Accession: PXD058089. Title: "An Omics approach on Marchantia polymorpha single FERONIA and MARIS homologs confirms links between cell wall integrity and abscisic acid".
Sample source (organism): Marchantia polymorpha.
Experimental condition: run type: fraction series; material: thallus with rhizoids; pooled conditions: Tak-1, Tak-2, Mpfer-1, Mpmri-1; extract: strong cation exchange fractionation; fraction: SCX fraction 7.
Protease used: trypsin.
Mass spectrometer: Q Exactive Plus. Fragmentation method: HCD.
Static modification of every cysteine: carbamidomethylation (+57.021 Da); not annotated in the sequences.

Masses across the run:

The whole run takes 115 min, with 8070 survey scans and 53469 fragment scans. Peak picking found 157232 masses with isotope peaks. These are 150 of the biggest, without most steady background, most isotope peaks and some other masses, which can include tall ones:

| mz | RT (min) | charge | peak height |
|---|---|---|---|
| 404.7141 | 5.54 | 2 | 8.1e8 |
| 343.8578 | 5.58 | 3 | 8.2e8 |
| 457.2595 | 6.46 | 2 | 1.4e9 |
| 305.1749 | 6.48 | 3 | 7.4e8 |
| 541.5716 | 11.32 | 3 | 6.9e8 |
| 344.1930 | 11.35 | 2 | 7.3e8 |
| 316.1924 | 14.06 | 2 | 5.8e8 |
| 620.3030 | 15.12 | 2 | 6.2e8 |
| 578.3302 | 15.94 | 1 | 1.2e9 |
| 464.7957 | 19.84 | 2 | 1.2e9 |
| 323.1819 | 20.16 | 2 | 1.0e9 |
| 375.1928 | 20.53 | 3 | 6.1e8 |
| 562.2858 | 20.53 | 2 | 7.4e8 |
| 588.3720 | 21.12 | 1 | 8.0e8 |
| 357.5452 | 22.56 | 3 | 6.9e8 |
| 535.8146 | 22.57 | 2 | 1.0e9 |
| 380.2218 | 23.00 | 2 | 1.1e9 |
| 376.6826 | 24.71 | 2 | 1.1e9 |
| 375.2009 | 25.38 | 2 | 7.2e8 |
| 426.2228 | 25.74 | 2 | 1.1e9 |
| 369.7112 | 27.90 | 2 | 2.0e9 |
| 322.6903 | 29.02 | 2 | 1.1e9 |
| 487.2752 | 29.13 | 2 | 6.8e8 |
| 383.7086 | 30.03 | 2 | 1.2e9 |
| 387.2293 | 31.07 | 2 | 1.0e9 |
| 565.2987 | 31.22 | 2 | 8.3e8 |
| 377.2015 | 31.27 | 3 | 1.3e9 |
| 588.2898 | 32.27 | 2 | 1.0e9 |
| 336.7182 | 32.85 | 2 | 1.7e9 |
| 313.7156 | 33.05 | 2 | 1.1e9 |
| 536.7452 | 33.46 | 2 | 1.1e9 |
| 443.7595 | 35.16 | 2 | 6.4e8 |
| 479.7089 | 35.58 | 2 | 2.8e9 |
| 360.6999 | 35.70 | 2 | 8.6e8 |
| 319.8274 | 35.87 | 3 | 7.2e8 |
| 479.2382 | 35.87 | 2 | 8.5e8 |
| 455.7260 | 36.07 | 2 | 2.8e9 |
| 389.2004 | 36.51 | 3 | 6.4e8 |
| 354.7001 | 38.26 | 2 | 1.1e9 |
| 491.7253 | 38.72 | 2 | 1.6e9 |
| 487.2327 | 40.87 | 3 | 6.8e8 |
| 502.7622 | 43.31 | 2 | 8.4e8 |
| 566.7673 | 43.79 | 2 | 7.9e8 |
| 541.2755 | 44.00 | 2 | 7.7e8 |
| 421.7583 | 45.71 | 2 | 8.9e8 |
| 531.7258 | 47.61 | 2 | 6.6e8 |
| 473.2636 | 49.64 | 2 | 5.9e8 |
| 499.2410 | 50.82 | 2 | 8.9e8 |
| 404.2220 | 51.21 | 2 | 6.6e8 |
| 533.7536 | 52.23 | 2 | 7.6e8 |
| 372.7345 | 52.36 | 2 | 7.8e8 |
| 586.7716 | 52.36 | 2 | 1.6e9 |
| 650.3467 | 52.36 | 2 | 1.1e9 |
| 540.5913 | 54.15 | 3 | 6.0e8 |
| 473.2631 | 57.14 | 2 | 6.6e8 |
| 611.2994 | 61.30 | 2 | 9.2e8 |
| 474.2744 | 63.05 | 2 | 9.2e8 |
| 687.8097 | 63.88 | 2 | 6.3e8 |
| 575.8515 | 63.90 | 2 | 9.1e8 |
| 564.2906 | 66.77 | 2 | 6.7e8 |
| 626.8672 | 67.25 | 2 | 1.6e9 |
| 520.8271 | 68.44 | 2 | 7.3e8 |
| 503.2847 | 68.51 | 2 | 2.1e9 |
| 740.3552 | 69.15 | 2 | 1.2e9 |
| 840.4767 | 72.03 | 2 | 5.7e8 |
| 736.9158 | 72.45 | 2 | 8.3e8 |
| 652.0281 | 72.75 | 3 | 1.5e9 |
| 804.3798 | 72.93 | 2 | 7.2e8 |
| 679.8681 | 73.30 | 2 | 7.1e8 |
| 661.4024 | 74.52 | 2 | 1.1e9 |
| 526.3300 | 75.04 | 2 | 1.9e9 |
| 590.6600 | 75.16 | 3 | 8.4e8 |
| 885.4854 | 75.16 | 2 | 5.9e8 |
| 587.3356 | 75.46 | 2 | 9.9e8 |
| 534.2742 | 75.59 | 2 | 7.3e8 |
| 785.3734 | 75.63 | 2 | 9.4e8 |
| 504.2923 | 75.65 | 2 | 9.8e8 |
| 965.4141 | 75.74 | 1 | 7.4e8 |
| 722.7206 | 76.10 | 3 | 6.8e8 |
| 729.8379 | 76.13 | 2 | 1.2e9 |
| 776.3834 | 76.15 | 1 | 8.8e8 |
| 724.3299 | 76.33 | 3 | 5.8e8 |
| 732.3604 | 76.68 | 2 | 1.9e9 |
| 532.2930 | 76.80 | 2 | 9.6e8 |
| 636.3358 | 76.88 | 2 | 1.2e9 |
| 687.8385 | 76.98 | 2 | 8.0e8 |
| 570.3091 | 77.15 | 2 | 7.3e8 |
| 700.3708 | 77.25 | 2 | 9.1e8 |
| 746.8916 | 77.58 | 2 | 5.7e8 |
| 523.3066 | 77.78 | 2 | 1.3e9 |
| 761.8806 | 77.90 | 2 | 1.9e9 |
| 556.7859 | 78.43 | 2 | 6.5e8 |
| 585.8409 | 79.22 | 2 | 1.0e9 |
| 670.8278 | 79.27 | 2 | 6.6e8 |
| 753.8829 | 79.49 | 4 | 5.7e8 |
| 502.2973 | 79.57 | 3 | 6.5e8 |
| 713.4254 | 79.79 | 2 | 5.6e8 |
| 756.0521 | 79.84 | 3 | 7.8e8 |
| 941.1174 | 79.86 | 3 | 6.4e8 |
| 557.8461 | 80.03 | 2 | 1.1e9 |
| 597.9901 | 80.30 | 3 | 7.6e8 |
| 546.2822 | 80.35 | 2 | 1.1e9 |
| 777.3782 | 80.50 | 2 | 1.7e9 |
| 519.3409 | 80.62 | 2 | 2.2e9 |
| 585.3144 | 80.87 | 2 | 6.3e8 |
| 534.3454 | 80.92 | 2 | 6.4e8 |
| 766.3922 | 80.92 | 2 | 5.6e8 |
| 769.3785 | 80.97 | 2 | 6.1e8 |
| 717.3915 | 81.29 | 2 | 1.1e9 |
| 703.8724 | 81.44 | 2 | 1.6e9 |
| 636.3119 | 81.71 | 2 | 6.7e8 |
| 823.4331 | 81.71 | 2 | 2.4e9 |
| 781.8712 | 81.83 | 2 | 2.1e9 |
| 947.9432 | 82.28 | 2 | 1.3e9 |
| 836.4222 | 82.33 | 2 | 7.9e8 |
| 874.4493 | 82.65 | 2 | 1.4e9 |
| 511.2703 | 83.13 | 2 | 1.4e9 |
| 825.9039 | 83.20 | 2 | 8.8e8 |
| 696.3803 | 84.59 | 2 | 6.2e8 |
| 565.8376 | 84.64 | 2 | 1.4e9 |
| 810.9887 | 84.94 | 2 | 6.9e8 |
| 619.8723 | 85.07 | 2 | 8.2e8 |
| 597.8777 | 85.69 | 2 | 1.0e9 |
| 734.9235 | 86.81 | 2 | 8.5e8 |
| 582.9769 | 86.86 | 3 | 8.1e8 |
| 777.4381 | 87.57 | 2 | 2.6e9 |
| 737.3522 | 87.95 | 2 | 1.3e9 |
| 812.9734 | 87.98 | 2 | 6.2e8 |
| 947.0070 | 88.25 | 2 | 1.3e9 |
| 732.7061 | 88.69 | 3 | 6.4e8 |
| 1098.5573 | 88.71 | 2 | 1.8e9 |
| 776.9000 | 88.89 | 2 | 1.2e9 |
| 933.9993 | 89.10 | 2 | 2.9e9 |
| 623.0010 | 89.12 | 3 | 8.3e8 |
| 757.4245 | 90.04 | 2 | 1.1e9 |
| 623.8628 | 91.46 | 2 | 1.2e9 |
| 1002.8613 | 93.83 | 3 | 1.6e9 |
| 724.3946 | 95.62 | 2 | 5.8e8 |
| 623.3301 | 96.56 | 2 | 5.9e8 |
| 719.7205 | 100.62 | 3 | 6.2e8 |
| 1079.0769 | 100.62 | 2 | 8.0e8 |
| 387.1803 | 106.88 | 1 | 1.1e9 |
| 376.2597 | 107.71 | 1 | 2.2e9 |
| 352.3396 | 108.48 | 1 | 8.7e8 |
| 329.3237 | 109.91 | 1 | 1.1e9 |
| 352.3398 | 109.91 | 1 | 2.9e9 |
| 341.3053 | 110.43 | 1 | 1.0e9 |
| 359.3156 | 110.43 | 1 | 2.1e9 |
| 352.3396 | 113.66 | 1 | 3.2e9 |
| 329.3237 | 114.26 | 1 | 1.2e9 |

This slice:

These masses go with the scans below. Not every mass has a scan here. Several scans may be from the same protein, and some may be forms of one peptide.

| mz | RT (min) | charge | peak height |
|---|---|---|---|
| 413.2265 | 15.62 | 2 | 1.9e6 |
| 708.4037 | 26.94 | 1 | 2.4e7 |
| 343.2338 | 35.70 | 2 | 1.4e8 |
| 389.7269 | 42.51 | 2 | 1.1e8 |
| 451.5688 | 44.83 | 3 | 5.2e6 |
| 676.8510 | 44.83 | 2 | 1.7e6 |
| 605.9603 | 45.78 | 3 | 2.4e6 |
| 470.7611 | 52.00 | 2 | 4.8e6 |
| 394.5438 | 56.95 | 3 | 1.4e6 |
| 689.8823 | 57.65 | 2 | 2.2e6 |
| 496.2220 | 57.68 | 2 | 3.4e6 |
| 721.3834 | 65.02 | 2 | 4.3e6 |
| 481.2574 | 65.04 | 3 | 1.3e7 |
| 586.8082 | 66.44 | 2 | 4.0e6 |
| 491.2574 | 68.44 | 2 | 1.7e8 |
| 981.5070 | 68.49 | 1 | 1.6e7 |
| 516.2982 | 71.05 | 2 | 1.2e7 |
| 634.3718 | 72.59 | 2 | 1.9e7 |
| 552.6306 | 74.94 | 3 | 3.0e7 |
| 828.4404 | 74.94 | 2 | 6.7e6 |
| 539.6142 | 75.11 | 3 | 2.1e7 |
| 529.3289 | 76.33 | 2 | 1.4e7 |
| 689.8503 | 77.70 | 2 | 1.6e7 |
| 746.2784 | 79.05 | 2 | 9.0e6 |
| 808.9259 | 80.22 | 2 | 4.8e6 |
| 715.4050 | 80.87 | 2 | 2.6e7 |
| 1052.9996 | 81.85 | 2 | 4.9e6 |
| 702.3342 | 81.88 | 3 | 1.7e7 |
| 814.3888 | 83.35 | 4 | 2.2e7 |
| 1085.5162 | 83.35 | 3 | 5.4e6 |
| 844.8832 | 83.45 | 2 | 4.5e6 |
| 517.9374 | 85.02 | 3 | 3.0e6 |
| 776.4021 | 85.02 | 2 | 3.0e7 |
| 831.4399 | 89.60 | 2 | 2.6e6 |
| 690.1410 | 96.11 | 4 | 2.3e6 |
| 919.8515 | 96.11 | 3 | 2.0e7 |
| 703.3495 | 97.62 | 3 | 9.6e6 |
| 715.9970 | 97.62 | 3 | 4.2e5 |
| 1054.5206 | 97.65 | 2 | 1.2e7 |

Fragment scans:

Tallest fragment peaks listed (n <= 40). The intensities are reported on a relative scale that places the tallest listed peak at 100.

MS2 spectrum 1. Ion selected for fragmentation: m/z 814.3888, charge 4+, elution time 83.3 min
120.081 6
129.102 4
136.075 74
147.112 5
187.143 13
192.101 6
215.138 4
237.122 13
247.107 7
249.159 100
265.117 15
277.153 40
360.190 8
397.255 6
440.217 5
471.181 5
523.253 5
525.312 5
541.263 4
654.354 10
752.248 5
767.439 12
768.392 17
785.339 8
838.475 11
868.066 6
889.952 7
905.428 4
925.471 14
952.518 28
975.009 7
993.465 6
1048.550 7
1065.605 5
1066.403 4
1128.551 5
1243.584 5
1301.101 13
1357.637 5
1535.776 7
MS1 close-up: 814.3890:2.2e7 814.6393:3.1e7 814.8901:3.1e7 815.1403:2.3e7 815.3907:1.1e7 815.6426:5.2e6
Likeliest peptide: YIYTIDDDCFVAKDPSGNDINALEQHIK - confident, 99%
Peak identities:
Imm-F	120.081
y1-H2O	129.102
Imm-Y	136.075
y1	147.112
TI-CO internal	187.143
TI internal	215.138
YT-CO internal	237.122
YT-H2O internal	247.107
a2	249.159
YT internal	265.117
b2	277.153
y3	397.255
b3	440.217
PSGND internal	471.181
b4-H2O	523.253
y4	525.312
b4	541.263
b5	654.354
y6	767.439
y14++	768.392
y7	838.475
y16++	889.952
y24+++	905.428
y17++	925.471
y8	952.518
y18++	975.009
y26+++	993.465
y9	1065.605
y20++	1128.551
y22++	1243.584
b23++	1301.101
y24++	1357.637
y14	1535.776

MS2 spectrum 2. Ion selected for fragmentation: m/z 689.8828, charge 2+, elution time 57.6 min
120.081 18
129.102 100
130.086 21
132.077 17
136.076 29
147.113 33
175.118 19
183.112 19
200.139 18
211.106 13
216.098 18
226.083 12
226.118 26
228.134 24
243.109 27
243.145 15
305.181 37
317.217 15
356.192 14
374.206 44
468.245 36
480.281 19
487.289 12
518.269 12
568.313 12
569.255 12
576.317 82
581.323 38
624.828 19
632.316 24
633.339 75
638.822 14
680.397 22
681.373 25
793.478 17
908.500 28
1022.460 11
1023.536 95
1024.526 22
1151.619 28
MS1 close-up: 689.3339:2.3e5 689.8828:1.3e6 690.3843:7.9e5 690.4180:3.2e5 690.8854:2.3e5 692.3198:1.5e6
Likeliest peptide: LNKDDLVLYSAK - confident, 99%
Peak identities:
y1-H2O	129.102
y1-NH3	130.086
Imm-Y	136.076
y1	147.113
a2	200.139
b2-NH3	211.106
b2	228.134
NK internal	243.145
y3	305.181
y4	468.245
b5-NH3	569.255
y10++	576.317
y5	581.323
y11-NH3++	624.828
y11++	633.339
y6	680.397
parent-NH3++	681.373
y7	793.478
y8	908.500
y9	1023.536
y10	1151.619

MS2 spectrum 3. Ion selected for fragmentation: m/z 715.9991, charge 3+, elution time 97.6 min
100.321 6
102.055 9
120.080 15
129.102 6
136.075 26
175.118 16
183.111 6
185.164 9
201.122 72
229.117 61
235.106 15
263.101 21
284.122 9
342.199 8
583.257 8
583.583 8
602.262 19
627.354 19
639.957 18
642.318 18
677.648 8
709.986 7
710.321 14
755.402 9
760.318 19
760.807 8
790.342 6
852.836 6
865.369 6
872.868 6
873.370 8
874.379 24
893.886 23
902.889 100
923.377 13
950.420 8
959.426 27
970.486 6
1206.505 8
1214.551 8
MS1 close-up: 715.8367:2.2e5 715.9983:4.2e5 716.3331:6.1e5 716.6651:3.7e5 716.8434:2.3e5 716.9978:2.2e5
Likeliest peptide: DLIGPAMYFGLMGDGQPIGR + a potassium ion in place of a proton (+37.956 Da) (site open) - tentative, 40%
Peak identities:
Imm-F	120.080
Imm-Y	136.075
y1	175.118
a2	201.122
b2	229.117
b3	342.199
y17+++	602.262
y6	627.354
y18+++	639.957
y19+++	677.648
parent-H2O+++	709.986
parent-NH3+++	710.321
y14++	790.342
y16-H2O++	865.369
y16++	874.379
y17-H2O++	893.886
y17++	902.889
y18-H2O++	950.420
y18++	959.426

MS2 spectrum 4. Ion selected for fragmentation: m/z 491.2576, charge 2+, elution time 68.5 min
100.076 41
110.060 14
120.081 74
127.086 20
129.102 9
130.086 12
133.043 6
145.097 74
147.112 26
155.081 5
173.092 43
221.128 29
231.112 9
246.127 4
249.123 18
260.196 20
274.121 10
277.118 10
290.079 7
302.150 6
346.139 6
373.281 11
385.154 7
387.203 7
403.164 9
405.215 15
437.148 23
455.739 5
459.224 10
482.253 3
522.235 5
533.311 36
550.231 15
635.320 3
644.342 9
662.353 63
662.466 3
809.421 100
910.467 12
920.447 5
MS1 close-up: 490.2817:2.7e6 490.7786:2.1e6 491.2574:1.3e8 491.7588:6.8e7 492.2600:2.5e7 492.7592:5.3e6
Likeliest peptide: ATFECLLK - confident, 99%
Peak identities:
Imm-F	120.081
y1-H2O	129.102
y1-NH3	130.086
Imm-C(cam)	133.043
a2	145.097
y1	147.112
b2-H2O	155.081
b2	173.092
TF-CO internal	221.128
TF-H2O internal	231.112
CL-CO internal	246.127
TF internal	249.123
y2	260.196
CL internal	274.121
FE internal	277.118
EC internal	290.079
b3-H2O	302.150
y3	373.281
ECL-H2O internal	385.154
CLL internal	387.203
ECL internal	403.164
y6++	405.215
FEC internal	437.148
y7++	455.739
parent-H2O++	482.253
y4	533.311
FECL internal	550.231
y5-H2O	644.342
y5	662.353
y6	809.421
y7	910.467

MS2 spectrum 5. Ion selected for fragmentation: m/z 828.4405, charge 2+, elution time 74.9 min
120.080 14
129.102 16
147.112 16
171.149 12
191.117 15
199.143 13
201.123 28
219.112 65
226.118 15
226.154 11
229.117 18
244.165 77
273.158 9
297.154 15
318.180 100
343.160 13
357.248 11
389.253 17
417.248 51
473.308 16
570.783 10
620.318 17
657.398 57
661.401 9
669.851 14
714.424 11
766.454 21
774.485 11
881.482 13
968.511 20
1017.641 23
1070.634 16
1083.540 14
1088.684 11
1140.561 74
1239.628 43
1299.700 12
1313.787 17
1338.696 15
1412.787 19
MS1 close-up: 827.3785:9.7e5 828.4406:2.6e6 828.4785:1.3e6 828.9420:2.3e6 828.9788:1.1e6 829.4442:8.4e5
Likeliest peptide: AFVVVGDSN(+0.98)GHVGLGVK - confident, 99%
Peak identities:
Imm-F	120.080
y1-H2O	129.102
y1	147.112
VV-CO internal	171.149
a2	191.117
VV internal	199.143
b2	219.112
b3	318.180
a4	389.253
b4	417.248
y5	473.308
y12++	570.783
y13++	620.318
y14++	669.851
y8	766.454
y9	881.482
y10	968.511
y11	1083.540
y12	1140.561
y13	1239.628
y14	1338.696

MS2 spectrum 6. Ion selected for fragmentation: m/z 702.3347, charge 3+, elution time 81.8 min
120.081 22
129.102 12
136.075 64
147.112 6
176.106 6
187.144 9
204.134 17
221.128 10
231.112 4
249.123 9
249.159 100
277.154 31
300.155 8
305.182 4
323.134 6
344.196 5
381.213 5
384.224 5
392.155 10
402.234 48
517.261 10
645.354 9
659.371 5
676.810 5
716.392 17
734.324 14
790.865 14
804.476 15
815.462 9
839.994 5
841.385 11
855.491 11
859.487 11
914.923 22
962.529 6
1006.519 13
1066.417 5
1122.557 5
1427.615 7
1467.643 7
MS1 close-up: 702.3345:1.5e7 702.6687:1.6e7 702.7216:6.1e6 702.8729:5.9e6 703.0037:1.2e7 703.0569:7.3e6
Likeliest peptide: YIFTIDDDCFVAKDPTGK - confident, 99%
Peak identities:
Imm-F	120.081
y1-H2O	129.102
Imm-Y	136.075
y1	147.112
y2	204.134
FT-CO internal	221.128
FT-H2O internal	231.112
FT internal	249.123
a2	249.159
b2	277.154
y3	305.182
y4-H2O	384.224
y4	402.234
y5	517.261
y6	645.354
y12++	676.810
y7	716.392
y13++	734.324
y14++	790.865
y8	815.462
y15++	841.385
y16++	914.923
y9	962.529
y10	1122.557
y13	1467.643
Looks chimeric with: EGLVM(+15.99)SLEVNLGK, charge 2, m/z 702.88; its peaks: b3 300.155, y6 659.371, y8 859.487, y9 1006.519

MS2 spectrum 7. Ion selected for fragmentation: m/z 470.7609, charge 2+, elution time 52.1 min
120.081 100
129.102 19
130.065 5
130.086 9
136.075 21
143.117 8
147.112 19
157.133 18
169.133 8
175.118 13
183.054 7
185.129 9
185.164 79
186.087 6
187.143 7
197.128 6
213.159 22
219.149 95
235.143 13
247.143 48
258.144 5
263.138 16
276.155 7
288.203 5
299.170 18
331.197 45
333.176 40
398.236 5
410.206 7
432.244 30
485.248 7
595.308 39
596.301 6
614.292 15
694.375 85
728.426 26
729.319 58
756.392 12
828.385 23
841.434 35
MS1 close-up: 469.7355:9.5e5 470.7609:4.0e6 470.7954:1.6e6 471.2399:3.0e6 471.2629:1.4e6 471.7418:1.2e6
Likeliest peptide: VFVYVGEK - confident, 99%
Peak identities:
Imm-F	120.081
y1-H2O	129.102
y1-NH3	130.086
Imm-Y	136.075
y1	147.112
a2	219.149
VY-CO internal	235.143
b2	247.143
y2-H2O	258.144
VY internal	263.138
y2	276.155
y3	333.176
FVY internal	410.206
y4	432.244
y5	595.308
y6	694.375
Looks chimeric with: IVDEFYR, charge 2, m/z 471.24; its peaks: y1 175.118, b2 213.159, y3 485.248, y4 614.292, y5 729.319, y6 828.385

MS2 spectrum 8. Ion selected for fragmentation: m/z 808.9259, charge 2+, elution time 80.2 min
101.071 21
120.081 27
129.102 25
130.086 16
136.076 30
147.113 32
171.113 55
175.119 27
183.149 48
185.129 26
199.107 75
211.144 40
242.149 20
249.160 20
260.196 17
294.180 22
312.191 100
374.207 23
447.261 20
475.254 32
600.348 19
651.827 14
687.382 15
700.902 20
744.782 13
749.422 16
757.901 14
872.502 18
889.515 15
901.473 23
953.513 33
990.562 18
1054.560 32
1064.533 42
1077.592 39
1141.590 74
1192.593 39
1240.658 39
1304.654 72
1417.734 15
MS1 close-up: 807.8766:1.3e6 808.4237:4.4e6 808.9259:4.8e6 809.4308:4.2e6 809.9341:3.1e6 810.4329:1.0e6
Likeliest peptide: TPIYSTGFTM(+15.99)QLIK isolated at M+1 - confident, 99%
Peak identities:
Imm-Q	101.071
Imm-F	120.081
y1-H2O	129.102
y1-NH3	130.086
Imm-Y	136.076
y1	147.113
a2	171.113
PI-CO internal	183.149
b2	199.107
PI internal	211.144
QL internal	242.149
y2	260.196
b3-H2O	294.180
b3	312.191
PIY internal	374.207
a4	447.261
b4	475.254
y6	749.422
y13++	757.901
y8-CH4SO	889.515
y8	953.513
y9-CH4SO	990.562
y9	1054.560
y10-CH4SO	1077.592
y10	1141.590
y11-CH4SO	1240.658
y11	1304.654
y12	1417.734

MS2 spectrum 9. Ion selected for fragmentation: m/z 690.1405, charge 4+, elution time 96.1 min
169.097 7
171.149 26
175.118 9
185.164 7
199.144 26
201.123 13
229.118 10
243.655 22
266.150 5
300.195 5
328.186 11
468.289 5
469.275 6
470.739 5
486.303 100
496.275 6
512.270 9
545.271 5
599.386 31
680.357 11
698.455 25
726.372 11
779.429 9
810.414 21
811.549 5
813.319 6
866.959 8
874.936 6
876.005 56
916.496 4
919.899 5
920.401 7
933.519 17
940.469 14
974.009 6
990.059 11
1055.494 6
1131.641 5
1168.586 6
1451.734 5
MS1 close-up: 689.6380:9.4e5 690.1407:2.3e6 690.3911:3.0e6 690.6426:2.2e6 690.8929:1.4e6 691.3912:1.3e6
Likeliest peptide: VVEPAPSVIDPTLRDELDIVIPTIR - confident, 99%
Peak identities:
PA internal	169.097
a2	171.149
y1	175.118
b2	199.144
VE-CO internal	201.123
VE internal	229.118
y4++	243.655
PAP internal	266.150
y5++	300.195
b3	328.186
y4-H2O	468.289
y4-NH3	469.275
y4	486.303
b5	496.275
PSVID internal	512.270
y5	599.386
b7	680.357
y6	698.455
b8	779.429
y15++	876.005
b17++	916.496
y16++	933.519
b18++	974.009
y17++	990.059
y20++	1131.641

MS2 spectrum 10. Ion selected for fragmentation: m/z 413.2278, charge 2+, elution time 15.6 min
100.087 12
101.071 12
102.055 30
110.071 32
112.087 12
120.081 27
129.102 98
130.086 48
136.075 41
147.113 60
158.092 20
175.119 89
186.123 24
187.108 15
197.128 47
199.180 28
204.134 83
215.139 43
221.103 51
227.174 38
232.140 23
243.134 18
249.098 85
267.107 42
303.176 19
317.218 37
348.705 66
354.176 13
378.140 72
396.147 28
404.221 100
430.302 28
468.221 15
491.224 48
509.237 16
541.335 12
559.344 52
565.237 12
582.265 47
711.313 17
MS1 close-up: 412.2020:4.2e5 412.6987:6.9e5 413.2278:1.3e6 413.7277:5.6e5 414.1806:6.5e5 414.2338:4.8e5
Likeliest peptide: EHELLGK - confident, 99%
Peak identities:
a1	102.055
Imm-H	110.071
y1-H2O	129.102
y1-NH3	130.086
y1	147.113
y2-H2O	186.123
y2-NH3	187.108
LL-CO internal	199.180
y2	204.134
EL-CO internal	215.139
LL internal	227.174
EL internal	243.134
b2-H2O	249.098
b2	267.107
y3	317.218
y6++	348.705
b3-H2O	378.140
b3	396.147
parent-H2O++	404.221
y4	430.302
b4-H2O	491.224
b4	509.237
y5-H2O	541.335
y5	559.344

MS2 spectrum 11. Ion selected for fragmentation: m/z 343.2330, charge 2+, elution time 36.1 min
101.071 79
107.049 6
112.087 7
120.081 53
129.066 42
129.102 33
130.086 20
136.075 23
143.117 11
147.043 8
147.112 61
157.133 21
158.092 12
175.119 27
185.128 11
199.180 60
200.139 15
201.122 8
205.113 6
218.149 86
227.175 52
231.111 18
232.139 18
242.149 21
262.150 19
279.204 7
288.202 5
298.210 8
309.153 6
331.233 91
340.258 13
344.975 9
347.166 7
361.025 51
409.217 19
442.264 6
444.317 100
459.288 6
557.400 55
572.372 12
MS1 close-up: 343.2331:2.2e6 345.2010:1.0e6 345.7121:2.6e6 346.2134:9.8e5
Likeliest peptide: GAIILAK - tentative, 45%; or GALIIAK - doubtful, 25%; or GALILAK - doubtful, 25%
The sequence fits with Ile and with Leu.
Peak identities (first sequence):
a2	101.071
b2	129.066
y1-H2O	129.102
y1-NH3	130.086
y1	147.112
AI-CO internal	157.133
AI internal	185.128
II-CO internal	199.180
y2-H2O	200.139
y2-NH3	201.122
y2	218.149
II internal	227.175
b3	242.149
y5++	279.204
AII internal	298.210
y3	331.233
IIL internal	340.258
y4	444.317
y5	557.400

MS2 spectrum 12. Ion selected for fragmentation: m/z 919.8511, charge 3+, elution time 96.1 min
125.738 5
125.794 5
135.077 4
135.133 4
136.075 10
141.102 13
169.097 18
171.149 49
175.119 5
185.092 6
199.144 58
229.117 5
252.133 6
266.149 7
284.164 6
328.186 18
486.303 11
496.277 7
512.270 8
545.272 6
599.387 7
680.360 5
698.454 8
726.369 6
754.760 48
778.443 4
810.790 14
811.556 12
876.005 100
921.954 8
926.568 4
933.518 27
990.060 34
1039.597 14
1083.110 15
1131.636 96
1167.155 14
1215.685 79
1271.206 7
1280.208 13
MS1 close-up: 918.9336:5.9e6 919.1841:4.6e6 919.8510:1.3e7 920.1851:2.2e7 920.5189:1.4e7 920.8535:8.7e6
Same neutral mass as scan 9, in a different charge state and at about the same time. Recurring here: that scan's y1, y4, y5, y6, y15++, y16++, y17++ and y20++.
Likeliest peptide: VVEPAPSVIDPTLRDELDIVIPTIR - confident, 99%
Peak identities:
PA-CO internal	141.102
PA internal	169.097
a2	171.149
y1	175.119
PS internal	185.092
b2	199.144
VE internal	229.117
PAP internal	266.149
b3	328.186
y4	486.303
b5	496.277
PSVID internal	512.270
y5	599.387
b7	680.360
y6	698.454
y22+++	810.790
y15++	876.005
y8	926.568
y16++	933.518
y17++	990.060
y18++	1039.597
y19++	1083.110
y20++	1131.636
y21++	1167.155
y22++	1215.685
y23-H2O++	1271.206
y23++	1280.208

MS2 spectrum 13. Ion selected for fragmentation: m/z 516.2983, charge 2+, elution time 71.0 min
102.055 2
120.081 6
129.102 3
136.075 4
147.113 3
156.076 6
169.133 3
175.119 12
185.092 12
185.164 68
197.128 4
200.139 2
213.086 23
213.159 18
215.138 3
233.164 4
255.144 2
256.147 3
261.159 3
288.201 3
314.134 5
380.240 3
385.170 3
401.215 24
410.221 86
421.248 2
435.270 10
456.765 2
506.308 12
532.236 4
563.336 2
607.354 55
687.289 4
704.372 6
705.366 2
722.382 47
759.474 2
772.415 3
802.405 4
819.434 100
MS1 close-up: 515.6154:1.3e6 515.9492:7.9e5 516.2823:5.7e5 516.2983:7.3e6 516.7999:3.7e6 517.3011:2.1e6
Likeliest peptide: VLPDTAFIR - confident, 99%
Peak identities:
Imm-F	120.081
y1	175.119
PD-CO internal	185.092
a2	185.164
PD internal	213.086
b2	213.159
FI-CO internal	233.164
FI internal	261.159
y2	288.201
PDT internal	314.134
PDTA internal	385.170
y7-H2O++	401.215
y7++	410.221
y3	435.270
y4	506.308
PDTAF internal	532.236
y5	607.354
y6-H2O	704.372
y6	722.382
y7-NH3	802.405
y7	819.434

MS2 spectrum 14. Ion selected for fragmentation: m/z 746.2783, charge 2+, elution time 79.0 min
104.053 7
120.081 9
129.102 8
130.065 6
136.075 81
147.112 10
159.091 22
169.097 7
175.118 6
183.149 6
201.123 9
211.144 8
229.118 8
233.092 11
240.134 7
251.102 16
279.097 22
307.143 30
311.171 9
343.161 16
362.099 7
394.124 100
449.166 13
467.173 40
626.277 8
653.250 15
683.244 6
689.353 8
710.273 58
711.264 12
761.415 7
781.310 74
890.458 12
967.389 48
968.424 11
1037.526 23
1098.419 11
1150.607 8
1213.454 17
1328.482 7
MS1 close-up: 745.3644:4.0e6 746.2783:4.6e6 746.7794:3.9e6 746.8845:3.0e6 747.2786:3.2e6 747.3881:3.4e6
Likeliest peptide: YDDMWAGWCCK - confident, 99%
Peak identities:
Imm-M	104.053
y1-H2O	129.102
Imm-Y	136.075
y1	147.112
Imm-W	159.091
a2	251.102
b2	279.097
y2	307.143
DDM internal	362.099
b3	394.124
y3-H2O	449.166
y3	467.173
y4	653.250
y5	710.273
y6	781.310
y7	967.389
y8	1098.419
y9	1213.454
y10	1328.482
Looks chimeric with: DLNLFEDETKLR, charge 2, m/z 746.89; its peaks: y1 175.118, b2 229.118, b3 343.161, y6 761.415, y7 890.458, y8 1037.526, y9 1150.607

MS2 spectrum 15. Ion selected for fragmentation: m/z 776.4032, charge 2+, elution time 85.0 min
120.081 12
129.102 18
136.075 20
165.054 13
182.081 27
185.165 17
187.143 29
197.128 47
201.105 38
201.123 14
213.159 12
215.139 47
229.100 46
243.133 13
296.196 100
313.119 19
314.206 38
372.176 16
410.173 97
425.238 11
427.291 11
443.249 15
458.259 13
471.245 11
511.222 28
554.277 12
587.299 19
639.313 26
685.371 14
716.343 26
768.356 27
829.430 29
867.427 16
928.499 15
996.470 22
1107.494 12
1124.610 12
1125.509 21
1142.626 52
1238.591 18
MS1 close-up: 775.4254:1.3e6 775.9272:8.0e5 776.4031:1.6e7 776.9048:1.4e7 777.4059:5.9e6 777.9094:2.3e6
Likeliest peptide: ITVLEEVEKTPMY - confident, 99%
Peak identities:
Imm-Y	136.075
y1	182.081
VL-CO internal	185.165
a2	187.143
b2-H2O	197.128
PM-CO internal	201.105
TV internal	201.123
VL internal	213.159
b2	215.139
PM internal	229.100
LE internal	243.133
b3-H2O	296.196
y2	313.119
b3	314.206
LEE internal	372.176
y3	410.173
b4	427.291
TVLE internal	443.249
VEKT internal	458.259
VLEE internal	471.245
y4	511.222
y5	639.313
b6	685.371
y6	768.356
y7	867.427
y8	996.470
y9-H2O	1107.494
b10-H2O	1124.610
y9	1125.509
b10	1142.626
y10	1238.591

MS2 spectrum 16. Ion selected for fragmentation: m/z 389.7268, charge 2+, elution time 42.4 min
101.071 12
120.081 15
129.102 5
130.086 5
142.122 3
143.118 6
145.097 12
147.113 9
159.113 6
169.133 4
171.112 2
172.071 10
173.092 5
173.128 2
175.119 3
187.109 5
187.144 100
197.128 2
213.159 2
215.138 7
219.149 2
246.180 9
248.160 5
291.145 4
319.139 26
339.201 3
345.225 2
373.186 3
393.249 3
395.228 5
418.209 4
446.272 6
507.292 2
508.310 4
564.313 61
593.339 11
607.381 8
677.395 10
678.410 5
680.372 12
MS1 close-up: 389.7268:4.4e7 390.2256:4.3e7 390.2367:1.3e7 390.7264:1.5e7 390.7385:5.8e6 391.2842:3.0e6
Likeliest peptide: TLGNFVK - confident, 99%
Peak identities:
Imm-F	120.081
y1-H2O	129.102
y1-NH3	130.086
LG-CO internal	143.118
y1	147.113
LG internal	171.112
GN internal	172.071
a2	187.144
b2-H2O	197.128
b2	215.138
y2	246.180
GNF internal	319.139
y6++	339.201
y3	393.249
GNFV internal	418.209
y4	507.292
y5	564.313
y6	677.395

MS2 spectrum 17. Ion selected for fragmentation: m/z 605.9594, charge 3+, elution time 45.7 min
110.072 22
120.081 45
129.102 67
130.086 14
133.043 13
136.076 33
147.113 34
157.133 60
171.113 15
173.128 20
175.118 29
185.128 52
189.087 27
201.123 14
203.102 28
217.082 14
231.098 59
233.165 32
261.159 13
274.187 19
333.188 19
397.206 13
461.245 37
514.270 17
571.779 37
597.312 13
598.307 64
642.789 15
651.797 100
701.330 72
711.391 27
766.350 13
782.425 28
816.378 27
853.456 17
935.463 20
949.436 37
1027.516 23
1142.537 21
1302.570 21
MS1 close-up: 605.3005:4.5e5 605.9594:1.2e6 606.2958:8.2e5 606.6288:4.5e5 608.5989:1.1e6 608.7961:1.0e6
Likeliest peptide: LATEVCDSSAALHQASR - confident, 99%
Peak identities:
Imm-H	110.072
Imm-C(cam)	133.043
a2	157.133
y1	175.118
b2	185.128
TE-CO internal	203.102
TE internal	231.098
y3	333.188
b4-H2O	397.206
y4	461.245
y10++	514.270
y11++	571.779
y5	598.307
y12-H2O++	642.789
y12++	651.797
y13++	701.330
y6	711.391
y7	782.425
y15++	816.378
y8	853.456
y10	1027.516
y11	1142.537
y12	1302.570

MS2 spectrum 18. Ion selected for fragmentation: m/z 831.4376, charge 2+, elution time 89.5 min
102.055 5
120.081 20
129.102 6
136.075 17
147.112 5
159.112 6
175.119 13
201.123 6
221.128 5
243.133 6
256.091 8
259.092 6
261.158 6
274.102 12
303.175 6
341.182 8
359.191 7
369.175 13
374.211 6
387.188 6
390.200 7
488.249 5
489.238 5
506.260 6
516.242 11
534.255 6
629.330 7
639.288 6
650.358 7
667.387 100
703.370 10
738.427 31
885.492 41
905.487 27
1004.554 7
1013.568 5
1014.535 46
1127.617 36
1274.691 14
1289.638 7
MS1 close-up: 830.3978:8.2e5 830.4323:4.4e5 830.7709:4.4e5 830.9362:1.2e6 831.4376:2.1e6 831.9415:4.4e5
Likeliest peptide: EGSLFLEFAPPVAQR isolated at M+1 - confident, 99%
Peak identities:
a1	102.055
Imm-F	120.081
y1	175.119
SL internal	201.123
LE internal	243.133
b3-H2O	256.091
LF internal	261.158
b3	274.102
y2	303.175
a4	359.191
b4-H2O	369.175
y3	374.211
b4	387.188
FLE internal	390.200
a5	506.260
b5-H2O	516.242
b5	534.255
b6-H2O	629.330
y6-NH3	650.358
y6	667.387
y7	738.427
y8	885.492
y9	1014.535
y10	1127.617
y11	1274.691

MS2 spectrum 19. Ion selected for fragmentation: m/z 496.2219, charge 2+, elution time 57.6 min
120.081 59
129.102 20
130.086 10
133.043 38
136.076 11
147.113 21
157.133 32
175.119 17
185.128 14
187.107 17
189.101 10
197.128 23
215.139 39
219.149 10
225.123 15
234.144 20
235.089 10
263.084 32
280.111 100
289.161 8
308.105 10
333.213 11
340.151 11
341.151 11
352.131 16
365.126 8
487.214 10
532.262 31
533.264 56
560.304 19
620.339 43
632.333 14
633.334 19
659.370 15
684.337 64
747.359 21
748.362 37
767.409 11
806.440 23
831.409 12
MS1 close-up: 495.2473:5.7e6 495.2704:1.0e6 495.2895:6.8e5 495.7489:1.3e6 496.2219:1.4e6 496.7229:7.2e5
Likeliest peptide: CFGFM(+15.99)VSK - confident, 99%
Peak identities:
Imm-F	120.081
y1-H2O	129.102
y1-NH3	130.086
a1	133.043
y1	147.113
y2	234.144
a2	280.111
b2	308.105
y3	333.213
GFM(+15.99) internal	352.131
b3	365.126
parent-H2O++	487.214
y6-CH4SO	620.339
y6	684.337
y7-CH4SO	767.409
y7	831.409

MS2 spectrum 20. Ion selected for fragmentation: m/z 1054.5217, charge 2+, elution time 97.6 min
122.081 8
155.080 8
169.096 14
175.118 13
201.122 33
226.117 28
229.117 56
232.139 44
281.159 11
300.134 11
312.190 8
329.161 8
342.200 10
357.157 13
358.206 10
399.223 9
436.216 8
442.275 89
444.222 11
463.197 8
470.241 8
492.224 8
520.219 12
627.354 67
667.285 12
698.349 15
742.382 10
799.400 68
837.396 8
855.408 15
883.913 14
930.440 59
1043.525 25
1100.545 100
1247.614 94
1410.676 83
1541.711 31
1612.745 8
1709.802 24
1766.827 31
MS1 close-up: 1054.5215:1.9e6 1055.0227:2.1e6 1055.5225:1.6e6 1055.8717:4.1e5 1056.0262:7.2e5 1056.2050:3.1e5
Likeliest peptide: DLIGPAMYFGLMGDGQPIGR - confident, 99%
Peak identities:
GP internal	155.080
PA internal	169.096
y1	175.118
a2	201.122
QP internal	226.117
b2	229.117
y2	232.139
PAM internal	300.134
b3	342.200
GPAM internal	357.157
b4	399.223
y4	442.275
PAMY internal	463.197
y6	627.354
PAMYFG internal	667.285
b7	698.349
y7	742.382
y8	799.400
y16++	855.408
y17++	883.913
y9	930.440
y10	1043.525
y11	1100.545
y12	1247.614
y13	1410.676
y14	1541.711
y15	1612.745
y16	1709.802
y17	1766.827

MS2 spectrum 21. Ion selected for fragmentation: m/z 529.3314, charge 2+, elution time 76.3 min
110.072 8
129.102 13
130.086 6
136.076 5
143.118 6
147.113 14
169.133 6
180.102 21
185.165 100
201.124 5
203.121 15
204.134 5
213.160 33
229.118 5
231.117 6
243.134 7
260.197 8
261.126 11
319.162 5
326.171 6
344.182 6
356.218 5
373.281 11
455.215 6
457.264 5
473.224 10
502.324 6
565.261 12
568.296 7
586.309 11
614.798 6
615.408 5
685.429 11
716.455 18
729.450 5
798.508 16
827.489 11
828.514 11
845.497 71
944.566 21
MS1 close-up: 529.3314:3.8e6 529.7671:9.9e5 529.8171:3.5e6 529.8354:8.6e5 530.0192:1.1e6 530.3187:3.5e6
Likeliest peptide: IVETLELIK - confident, 99%
Peak identities:
y1-H2O	129.102
y1-NH3	130.086
y1	147.113
a2	185.165
VE-CO internal	201.124
b2	213.160
VE internal	229.118
LE internal	243.134
y2	260.197
ETL-H2O internal	326.171
ETL internal	344.182
LEL internal	356.218
y3	373.281
TLEL internal	457.264
ETLE internal	473.224
y4	502.324
y5	615.408
y6	716.455
y7-H2O	827.489
y7	845.497
y8	944.566

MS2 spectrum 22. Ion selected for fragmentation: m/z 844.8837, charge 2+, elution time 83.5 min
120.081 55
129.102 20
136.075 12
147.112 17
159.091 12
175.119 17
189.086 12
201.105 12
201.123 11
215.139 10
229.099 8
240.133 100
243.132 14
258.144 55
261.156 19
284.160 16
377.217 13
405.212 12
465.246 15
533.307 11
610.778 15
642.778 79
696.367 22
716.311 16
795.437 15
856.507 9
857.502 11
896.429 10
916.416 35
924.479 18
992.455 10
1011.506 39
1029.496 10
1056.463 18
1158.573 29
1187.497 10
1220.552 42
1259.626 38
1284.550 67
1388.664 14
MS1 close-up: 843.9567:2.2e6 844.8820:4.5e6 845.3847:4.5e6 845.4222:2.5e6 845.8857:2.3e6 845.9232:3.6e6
Likeliest peptide: GSLFPMCGM(+15.99)NLGFNK - confident, 99%
Peak identities:
Imm-F	120.081
y1-H2O	129.102
y1	147.112
PM-CO internal	201.105
SL internal	201.123
PM internal	229.099
b3-H2O	240.133
b3	258.144
y2	261.156
a4	377.217
b4	405.212
y4	465.246
y11-CH4SO++	610.778
y11++	642.778
y12++	716.311
y8	896.429
y9-CH4SO	992.455
y9	1056.463
y10	1187.497
y11-CH4SO	1220.552
y11	1284.550

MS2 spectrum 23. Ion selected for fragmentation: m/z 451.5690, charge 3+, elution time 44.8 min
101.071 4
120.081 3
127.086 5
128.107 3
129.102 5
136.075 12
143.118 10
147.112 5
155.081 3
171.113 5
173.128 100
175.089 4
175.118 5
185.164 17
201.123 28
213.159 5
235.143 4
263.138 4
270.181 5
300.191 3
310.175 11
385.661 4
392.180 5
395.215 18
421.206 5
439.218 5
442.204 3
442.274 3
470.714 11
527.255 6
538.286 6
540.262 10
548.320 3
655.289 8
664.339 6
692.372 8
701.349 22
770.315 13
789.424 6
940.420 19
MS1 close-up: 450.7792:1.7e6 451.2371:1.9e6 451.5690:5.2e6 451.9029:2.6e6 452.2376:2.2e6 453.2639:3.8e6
Likeliest peptide: TVVIGLDDGGHNR - confident, 99%
Peak identities:
IG-CO internal	143.118
IG internal	171.113
a2	173.128
y1	175.118
VI-CO internal	185.164
b2	201.123
VI internal	213.159
VIG internal	270.181
b3	300.191
y7++	385.661
y8++	442.204
y9++	470.714
y10++	527.255
y5	540.262
y6	655.289
y7	770.315
y9	940.420

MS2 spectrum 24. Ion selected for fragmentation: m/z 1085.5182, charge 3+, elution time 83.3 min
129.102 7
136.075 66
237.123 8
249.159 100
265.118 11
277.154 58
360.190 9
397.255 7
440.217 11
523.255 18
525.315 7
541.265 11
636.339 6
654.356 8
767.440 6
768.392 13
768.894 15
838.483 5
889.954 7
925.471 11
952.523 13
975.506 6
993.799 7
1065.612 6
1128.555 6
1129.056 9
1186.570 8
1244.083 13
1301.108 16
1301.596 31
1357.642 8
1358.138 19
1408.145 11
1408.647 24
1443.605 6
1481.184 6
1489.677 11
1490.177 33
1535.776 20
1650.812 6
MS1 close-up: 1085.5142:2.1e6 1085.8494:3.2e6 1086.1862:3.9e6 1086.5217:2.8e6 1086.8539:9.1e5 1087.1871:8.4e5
Same neutral mass as scan 1, in a different charge state and at about the same time. Recurring here: that scan's y8, y9, y14, y14++, y16++, y17++, y20++ and y24++.
Likeliest peptide: YIYTIDDDCFVAKDPSGNDINALEQHIK - confident, 99%
Peak identities:
y1-H2O	129.102
Imm-Y	136.075
YT-CO internal	237.123
a2	249.159
YT internal	265.118
b2	277.154
y3	397.255
b3	440.217
b4-H2O	523.255
y4	525.315
b4	541.265
b5-H2O	636.339
b5	654.356
y6	767.440
y14++	768.392
y14++ M+1	768.894
y7	838.483
y16++	889.954
y17++	925.471
y8	952.523
y9	1065.612
y20++	1128.555
y20++ M+1	1129.056
b23++	1301.108
y24++	1357.642
y24++ M+1	1358.138
y25++	1408.145
y25++ M+1	1408.647
y26-NH3++	1481.184
y26++	1489.677
y26++ M+1	1490.177
y14	1535.776
y15	1650.812

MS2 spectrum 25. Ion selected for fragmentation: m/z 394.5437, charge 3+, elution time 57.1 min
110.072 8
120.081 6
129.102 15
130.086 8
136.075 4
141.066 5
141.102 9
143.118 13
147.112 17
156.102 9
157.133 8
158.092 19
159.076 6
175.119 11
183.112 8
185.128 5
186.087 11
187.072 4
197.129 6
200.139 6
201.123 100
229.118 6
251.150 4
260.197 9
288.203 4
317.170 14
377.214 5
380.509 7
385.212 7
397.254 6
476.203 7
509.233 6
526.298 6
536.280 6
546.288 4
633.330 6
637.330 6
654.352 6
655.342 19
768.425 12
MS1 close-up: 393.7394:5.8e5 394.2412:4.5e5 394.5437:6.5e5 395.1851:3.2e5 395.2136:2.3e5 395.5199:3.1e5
Likeliest peptide: DINALEQ(+0.98)HIK - confident, 99%
Peak identities:
Imm-H	110.072
y1-H2O	129.102
y1-NH3	130.086
y1	147.112
AL-CO internal	157.133
NA-CO internal	158.092
AL internal	185.128
NA internal	186.087
a2	201.123
b2	229.118
HI internal	251.150
y2	260.197
y3	397.254
LEQ(+0.98)H internal	509.233
y4	526.298
y5-H2O	637.330
y5	655.342
y6	768.425

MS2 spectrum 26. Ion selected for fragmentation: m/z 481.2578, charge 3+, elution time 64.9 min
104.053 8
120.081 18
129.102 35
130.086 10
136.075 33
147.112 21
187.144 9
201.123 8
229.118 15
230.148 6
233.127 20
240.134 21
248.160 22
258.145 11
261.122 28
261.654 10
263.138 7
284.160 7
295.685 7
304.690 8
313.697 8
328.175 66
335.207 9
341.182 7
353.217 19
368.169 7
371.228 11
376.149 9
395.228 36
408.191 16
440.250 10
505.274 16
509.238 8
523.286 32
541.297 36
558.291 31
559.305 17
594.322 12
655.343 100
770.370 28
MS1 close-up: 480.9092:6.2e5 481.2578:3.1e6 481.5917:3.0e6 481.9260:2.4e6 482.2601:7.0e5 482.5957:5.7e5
Likeliest peptide: EKLSTIDPYFTK - confident, 99%
Peak identities:
Imm-F	120.081
y1-H2O	129.102
y1-NH3	130.086
Imm-Y	136.075
y1	147.112
LS internal	201.123
ID internal	229.118
a2	230.148
PY-CO internal	233.127
b2-H2O	240.134
y2	248.160
b2	258.145
PY internal	261.122
y5++	328.175
b3-H2O	353.217
b3	371.228
DPY internal	376.149
y3	395.228
PYF internal	408.191
b4-H2O	440.250
PYFT internal	509.238
b5-H2O	541.297
y4	558.291
b5	559.305
y5	655.343
y6	770.370

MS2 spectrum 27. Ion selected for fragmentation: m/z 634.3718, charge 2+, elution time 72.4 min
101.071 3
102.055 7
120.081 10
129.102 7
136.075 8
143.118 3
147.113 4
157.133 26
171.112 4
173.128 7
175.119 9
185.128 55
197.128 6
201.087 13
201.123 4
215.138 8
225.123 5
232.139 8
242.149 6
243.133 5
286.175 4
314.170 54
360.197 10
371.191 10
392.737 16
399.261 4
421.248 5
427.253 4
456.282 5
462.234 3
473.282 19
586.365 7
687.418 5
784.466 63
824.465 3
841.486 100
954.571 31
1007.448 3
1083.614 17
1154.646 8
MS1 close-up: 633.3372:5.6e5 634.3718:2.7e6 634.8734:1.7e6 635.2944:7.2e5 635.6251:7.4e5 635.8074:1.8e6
Likeliest peptide: IAELGPTIIQGR - confident, 99%
Peak identities:
Imm-Q	101.071
Imm-E	102.055
LG-CO internal	143.118
a2	157.133
LG internal	171.112
y1	175.119
b2	185.128
TI-H2O internal	197.128
AE internal	201.087
TI internal	215.138
EL-H2O internal	225.123
y2	232.139
IQ internal	242.149
EL internal	243.133
a3	286.175
b3	314.170
y3	360.197
AELG internal	371.191
y7++	392.737
a4	399.261
y8++	421.248
b4	427.253
TIIQ internal	456.282
y4	473.282
y5	586.365
y6	687.418
y7	784.466
y8-NH3	824.465
y8	841.486
y9	954.571
y10	1083.614
y11	1154.646

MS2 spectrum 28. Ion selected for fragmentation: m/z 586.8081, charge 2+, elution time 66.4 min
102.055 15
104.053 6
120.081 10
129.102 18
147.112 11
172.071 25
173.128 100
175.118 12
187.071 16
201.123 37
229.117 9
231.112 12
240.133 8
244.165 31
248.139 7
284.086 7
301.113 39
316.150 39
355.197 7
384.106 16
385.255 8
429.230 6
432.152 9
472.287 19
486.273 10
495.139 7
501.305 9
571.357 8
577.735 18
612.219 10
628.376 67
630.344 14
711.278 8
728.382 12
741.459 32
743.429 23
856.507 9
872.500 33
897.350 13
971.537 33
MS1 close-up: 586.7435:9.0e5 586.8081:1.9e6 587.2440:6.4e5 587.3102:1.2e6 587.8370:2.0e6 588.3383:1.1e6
Likeliest peptide: NGEMLGVSPLR - confident, 99%
Peak identities:
Imm-E	102.055
Imm-M	104.053
b2	172.071
y1	175.118
b3-NH3	284.086
b3	301.113
y3	385.255
b4	432.152
y4	472.287
y5	571.357
y6	628.376
y7	741.459
y8	872.500

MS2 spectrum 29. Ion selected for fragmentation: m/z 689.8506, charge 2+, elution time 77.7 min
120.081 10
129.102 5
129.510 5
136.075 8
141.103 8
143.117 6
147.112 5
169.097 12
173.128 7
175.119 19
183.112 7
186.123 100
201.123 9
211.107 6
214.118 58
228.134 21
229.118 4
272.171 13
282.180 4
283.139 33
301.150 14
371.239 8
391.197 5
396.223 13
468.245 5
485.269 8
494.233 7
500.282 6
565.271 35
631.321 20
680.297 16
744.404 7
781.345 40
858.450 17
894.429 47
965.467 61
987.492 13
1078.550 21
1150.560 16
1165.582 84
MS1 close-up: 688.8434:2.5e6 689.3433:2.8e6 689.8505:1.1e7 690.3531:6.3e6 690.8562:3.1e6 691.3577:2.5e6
Likeliest peptide: NVSLALTDAGFDR - confident, 99%
Peak identities:
Imm-F	120.081
SL-CO internal	173.128
y1	175.119
SL-H2O internal	183.112
a2	186.123
SL internal	201.123
b2	214.118
b3-H2O	283.139
b3	301.150
b4-H2O	396.223
b5-NH3	468.245
b5	485.269
y4	494.233
y5	565.271
y6	680.297
y7	781.345
y8	894.429
y9	965.467
y10	1078.550
y11	1165.582

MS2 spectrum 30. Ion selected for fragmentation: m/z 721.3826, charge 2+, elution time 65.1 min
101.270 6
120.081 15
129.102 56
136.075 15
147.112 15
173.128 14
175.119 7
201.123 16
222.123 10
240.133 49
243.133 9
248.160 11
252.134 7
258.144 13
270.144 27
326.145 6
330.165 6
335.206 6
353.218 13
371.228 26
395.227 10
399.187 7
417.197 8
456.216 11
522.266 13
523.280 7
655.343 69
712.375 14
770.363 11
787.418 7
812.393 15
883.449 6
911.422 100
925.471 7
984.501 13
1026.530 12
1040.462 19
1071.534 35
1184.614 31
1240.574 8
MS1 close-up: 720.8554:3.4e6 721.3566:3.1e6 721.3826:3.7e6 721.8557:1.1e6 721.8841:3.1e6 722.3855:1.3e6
The same neutral mass as scan 26, in a different charge state and at about the same time. Recurring here: that scan's b2, b3, y1, y2, y3, y5 and y6.
Likeliest peptide: EKLSTIDPYFTK - confident, 99%
Peak identities:
Imm-F	120.081
y1-H2O	129.102
Imm-Y	136.075
y1	147.112
LS-CO internal	173.128
LS internal	201.123
b2-H2O	240.133
y2	248.160
b2	258.144
TID internal	330.165
b3-H2O	353.218
b3	371.228
y3	395.227
STID internal	417.197
y5	655.343
parent-H2O++	712.375
y6	770.363
b7	787.418
y7	883.449
y8	984.501
y9	1071.534
y10	1184.614

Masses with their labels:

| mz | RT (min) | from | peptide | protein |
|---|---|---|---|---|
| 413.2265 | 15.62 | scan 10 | EHELLGK | Metallo-beta-lactamase domain-containing protein (A0AAF6AZH6) |
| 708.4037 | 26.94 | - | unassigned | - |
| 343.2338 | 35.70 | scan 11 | GAIILAK (I or L uncertain) | Small ribosomal subunit protein uS5 (A0A176W7S6) |
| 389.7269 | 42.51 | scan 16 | TLGNFVK | Small ribosomal subunit protein uS5 (A0A176W7S6) |
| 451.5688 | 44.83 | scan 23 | TVVIGLDDGGHNR | Phytase-like domain-containing protein (A0A176WNN9) |
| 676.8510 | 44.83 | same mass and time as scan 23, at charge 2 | TVVIGLDDGGHNR | Phytase-like domain-containing protein (A0A176WNN9) |
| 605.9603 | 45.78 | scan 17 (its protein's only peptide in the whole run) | LATEVCDSSAALHQASR | Uncharacterized protein (A0AAF6BPS2) (rests on one peptide) |
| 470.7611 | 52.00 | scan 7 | VFVYVGEK | Phytase-like domain-containing protein (A0A176WNN9) |
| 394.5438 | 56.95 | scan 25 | DINALEQ(+0.98)HIK | UDP-arabinopyranose mutase (A0A176VXV8) |
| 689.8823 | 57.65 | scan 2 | LNKDDLVLYSAK | Metallo-beta-lactamase domain-containing protein (A0AAF6AZH6) |
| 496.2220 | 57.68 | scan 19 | CFGFM(+15.99)VSK | UDP-arabinopyranose mutase (A0A176VXV8) |
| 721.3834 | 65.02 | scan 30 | EKLSTIDPYFTK | UDP-arabinopyranose mutase (A0A176VXV8) |
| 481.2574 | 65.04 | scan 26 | EKLSTIDPYFTK | UDP-arabinopyranose mutase (A0A176VXV8) |
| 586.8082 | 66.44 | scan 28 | NGEMLGVSPLR | Metallo-beta-lactamase domain-containing protein (A0AAF6AZH6) |
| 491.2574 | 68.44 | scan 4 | ATFECLLK | Small ribosomal subunit protein uS5 (A0A176W7S6) |
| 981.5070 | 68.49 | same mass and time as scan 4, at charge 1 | ATFECLLK | Small ribosomal subunit protein uS5 (A0A176W7S6) |
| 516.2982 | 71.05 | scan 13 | VLPDTAFIR | Metallo-beta-lactamase domain-containing protein (A0AAF6AZH6) |
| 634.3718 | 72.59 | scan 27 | IAELGPTIIQGR | Metallo-beta-lactamase domain-containing protein (A0AAF6AZH6) |
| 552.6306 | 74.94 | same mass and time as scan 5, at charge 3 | AFVVVGDSN(+0.98)GHVGLGVK | Small ribosomal subunit protein uS5 (A0A176W7S6) |
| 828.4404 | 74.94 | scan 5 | AFVVVGDSN(+0.98)GHVGLGVK | Small ribosomal subunit protein uS5 (A0A176W7S6) |
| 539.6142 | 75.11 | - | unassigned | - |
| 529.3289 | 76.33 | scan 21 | IVETLELIK | Metallo-beta-lactamase domain-containing protein (A0AAF6AZH6) |
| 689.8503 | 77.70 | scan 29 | NVSLALTDAGFDR | Metallo-beta-lactamase domain-containing protein (A0AAF6AZH6) |
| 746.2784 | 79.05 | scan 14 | YDDMWAGWCCK | a variant or close relative of UDP-arabinopyranose mutase (A0A176VXV8) |
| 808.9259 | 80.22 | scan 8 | TPIYSTGFTM(+15.99)QLIK isolated at M+1 | Metallo-beta-lactamase domain-containing protein (A0AAF6AZH6) |
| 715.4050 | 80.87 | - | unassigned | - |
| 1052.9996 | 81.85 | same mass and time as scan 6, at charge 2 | YIFTIDDDCFVAKDPTGK | a variant or close relative of UDP-arabinopyranose mutase (A0A176VXV8) |
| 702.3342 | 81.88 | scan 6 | YIFTIDDDCFVAKDPTGK | a variant or close relative of UDP-arabinopyranose mutase (A0A176VXV8) |
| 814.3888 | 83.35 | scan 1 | YIYTIDDDCFVAKDPSGNDINALEQHIK | UDP-arabinopyranose mutase (A0A176VXV8) |
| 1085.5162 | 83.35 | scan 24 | YIYTIDDDCFVAKDPSGNDINALEQHIK | UDP-arabinopyranose mutase (A0A176VXV8) |
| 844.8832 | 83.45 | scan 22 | GSLFPMCGM(+15.99)NLGFNK | UDP-arabinopyranose mutase (A0A176VXV8) |
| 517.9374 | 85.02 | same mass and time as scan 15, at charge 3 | ITVLEEVEKTPMY | Small ribosomal subunit protein uS5 (A0A176W7S6) |
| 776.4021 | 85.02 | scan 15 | ITVLEEVEKTPMY | Small ribosomal subunit protein uS5 (A0A176W7S6) |
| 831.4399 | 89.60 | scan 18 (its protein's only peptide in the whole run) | EGSLFLEFAPPVAQR isolated at M+1 | WHY domain class transcription factor (A0AAF6AWD8) (rests on one peptide) |
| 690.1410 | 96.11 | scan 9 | VVEPAPSVIDPTLRDELDIVIPTIR | a variant or close relative of UDP-arabinopyranose mutase (A0A176VXV8) |
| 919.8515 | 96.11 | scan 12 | VVEPAPSVIDPTLRDELDIVIPTIR | a variant or close relative of UDP-arabinopyranose mutase (A0A176VXV8) |
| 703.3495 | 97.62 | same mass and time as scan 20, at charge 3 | DLIGPAMYFGLMGDGQPIGR | UDP-arabinopyranose mutase (A0A176VXV8) |
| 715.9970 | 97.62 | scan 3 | DLIGPAMYFGLMGDGQPIGR with a potassium ion in place of a proton (+37.956 Da) (unlocalised) (only a guess) | UDP-arabinopyranose mutase (A0A176VXV8), if the peptide is right |
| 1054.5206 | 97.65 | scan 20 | DLIGPAMYFGLMGDGQPIGR | UDP-arabinopyranose mutase (A0A176VXV8) |

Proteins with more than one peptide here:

- Scans 1, 6, 9, 12, 14, 19, 20, 22, 24, 25, 26 and 30: 9 peptides of UDP-arabinopyranose mutase (AXG93_3217s1280, A0A176VXV8) or of its close relatives. Scan 3 may belong here too.
- Scans 2, 8, 10, 13, 21, 27, 28 and 29: 8 peptides of Metallo-beta-lactamase domain-containing protein (Mp_3g10830, A0AAF6AZH6). These scans cover residues 146-154, 187-200, 417-428, 444-455, 494-500, 512-522, 792-800 and 821-833 of its 895 residues.
- Scans 4, 5, 11, 15 and 16: 5 peptides of Small ribosomal subunit protein uS5 (AXG93_1390s1030, A0A176W7S6). These scans cover residues 115-131, 423-429, 502-516 and 549-561 of its 561 residues.
- Scans 7 and 23: 2 peptides of Phytase-like domain-containing protein (AXG93_3472s1090, A0A176WNN9). These scans cover residues 267-287 of its 545 residues.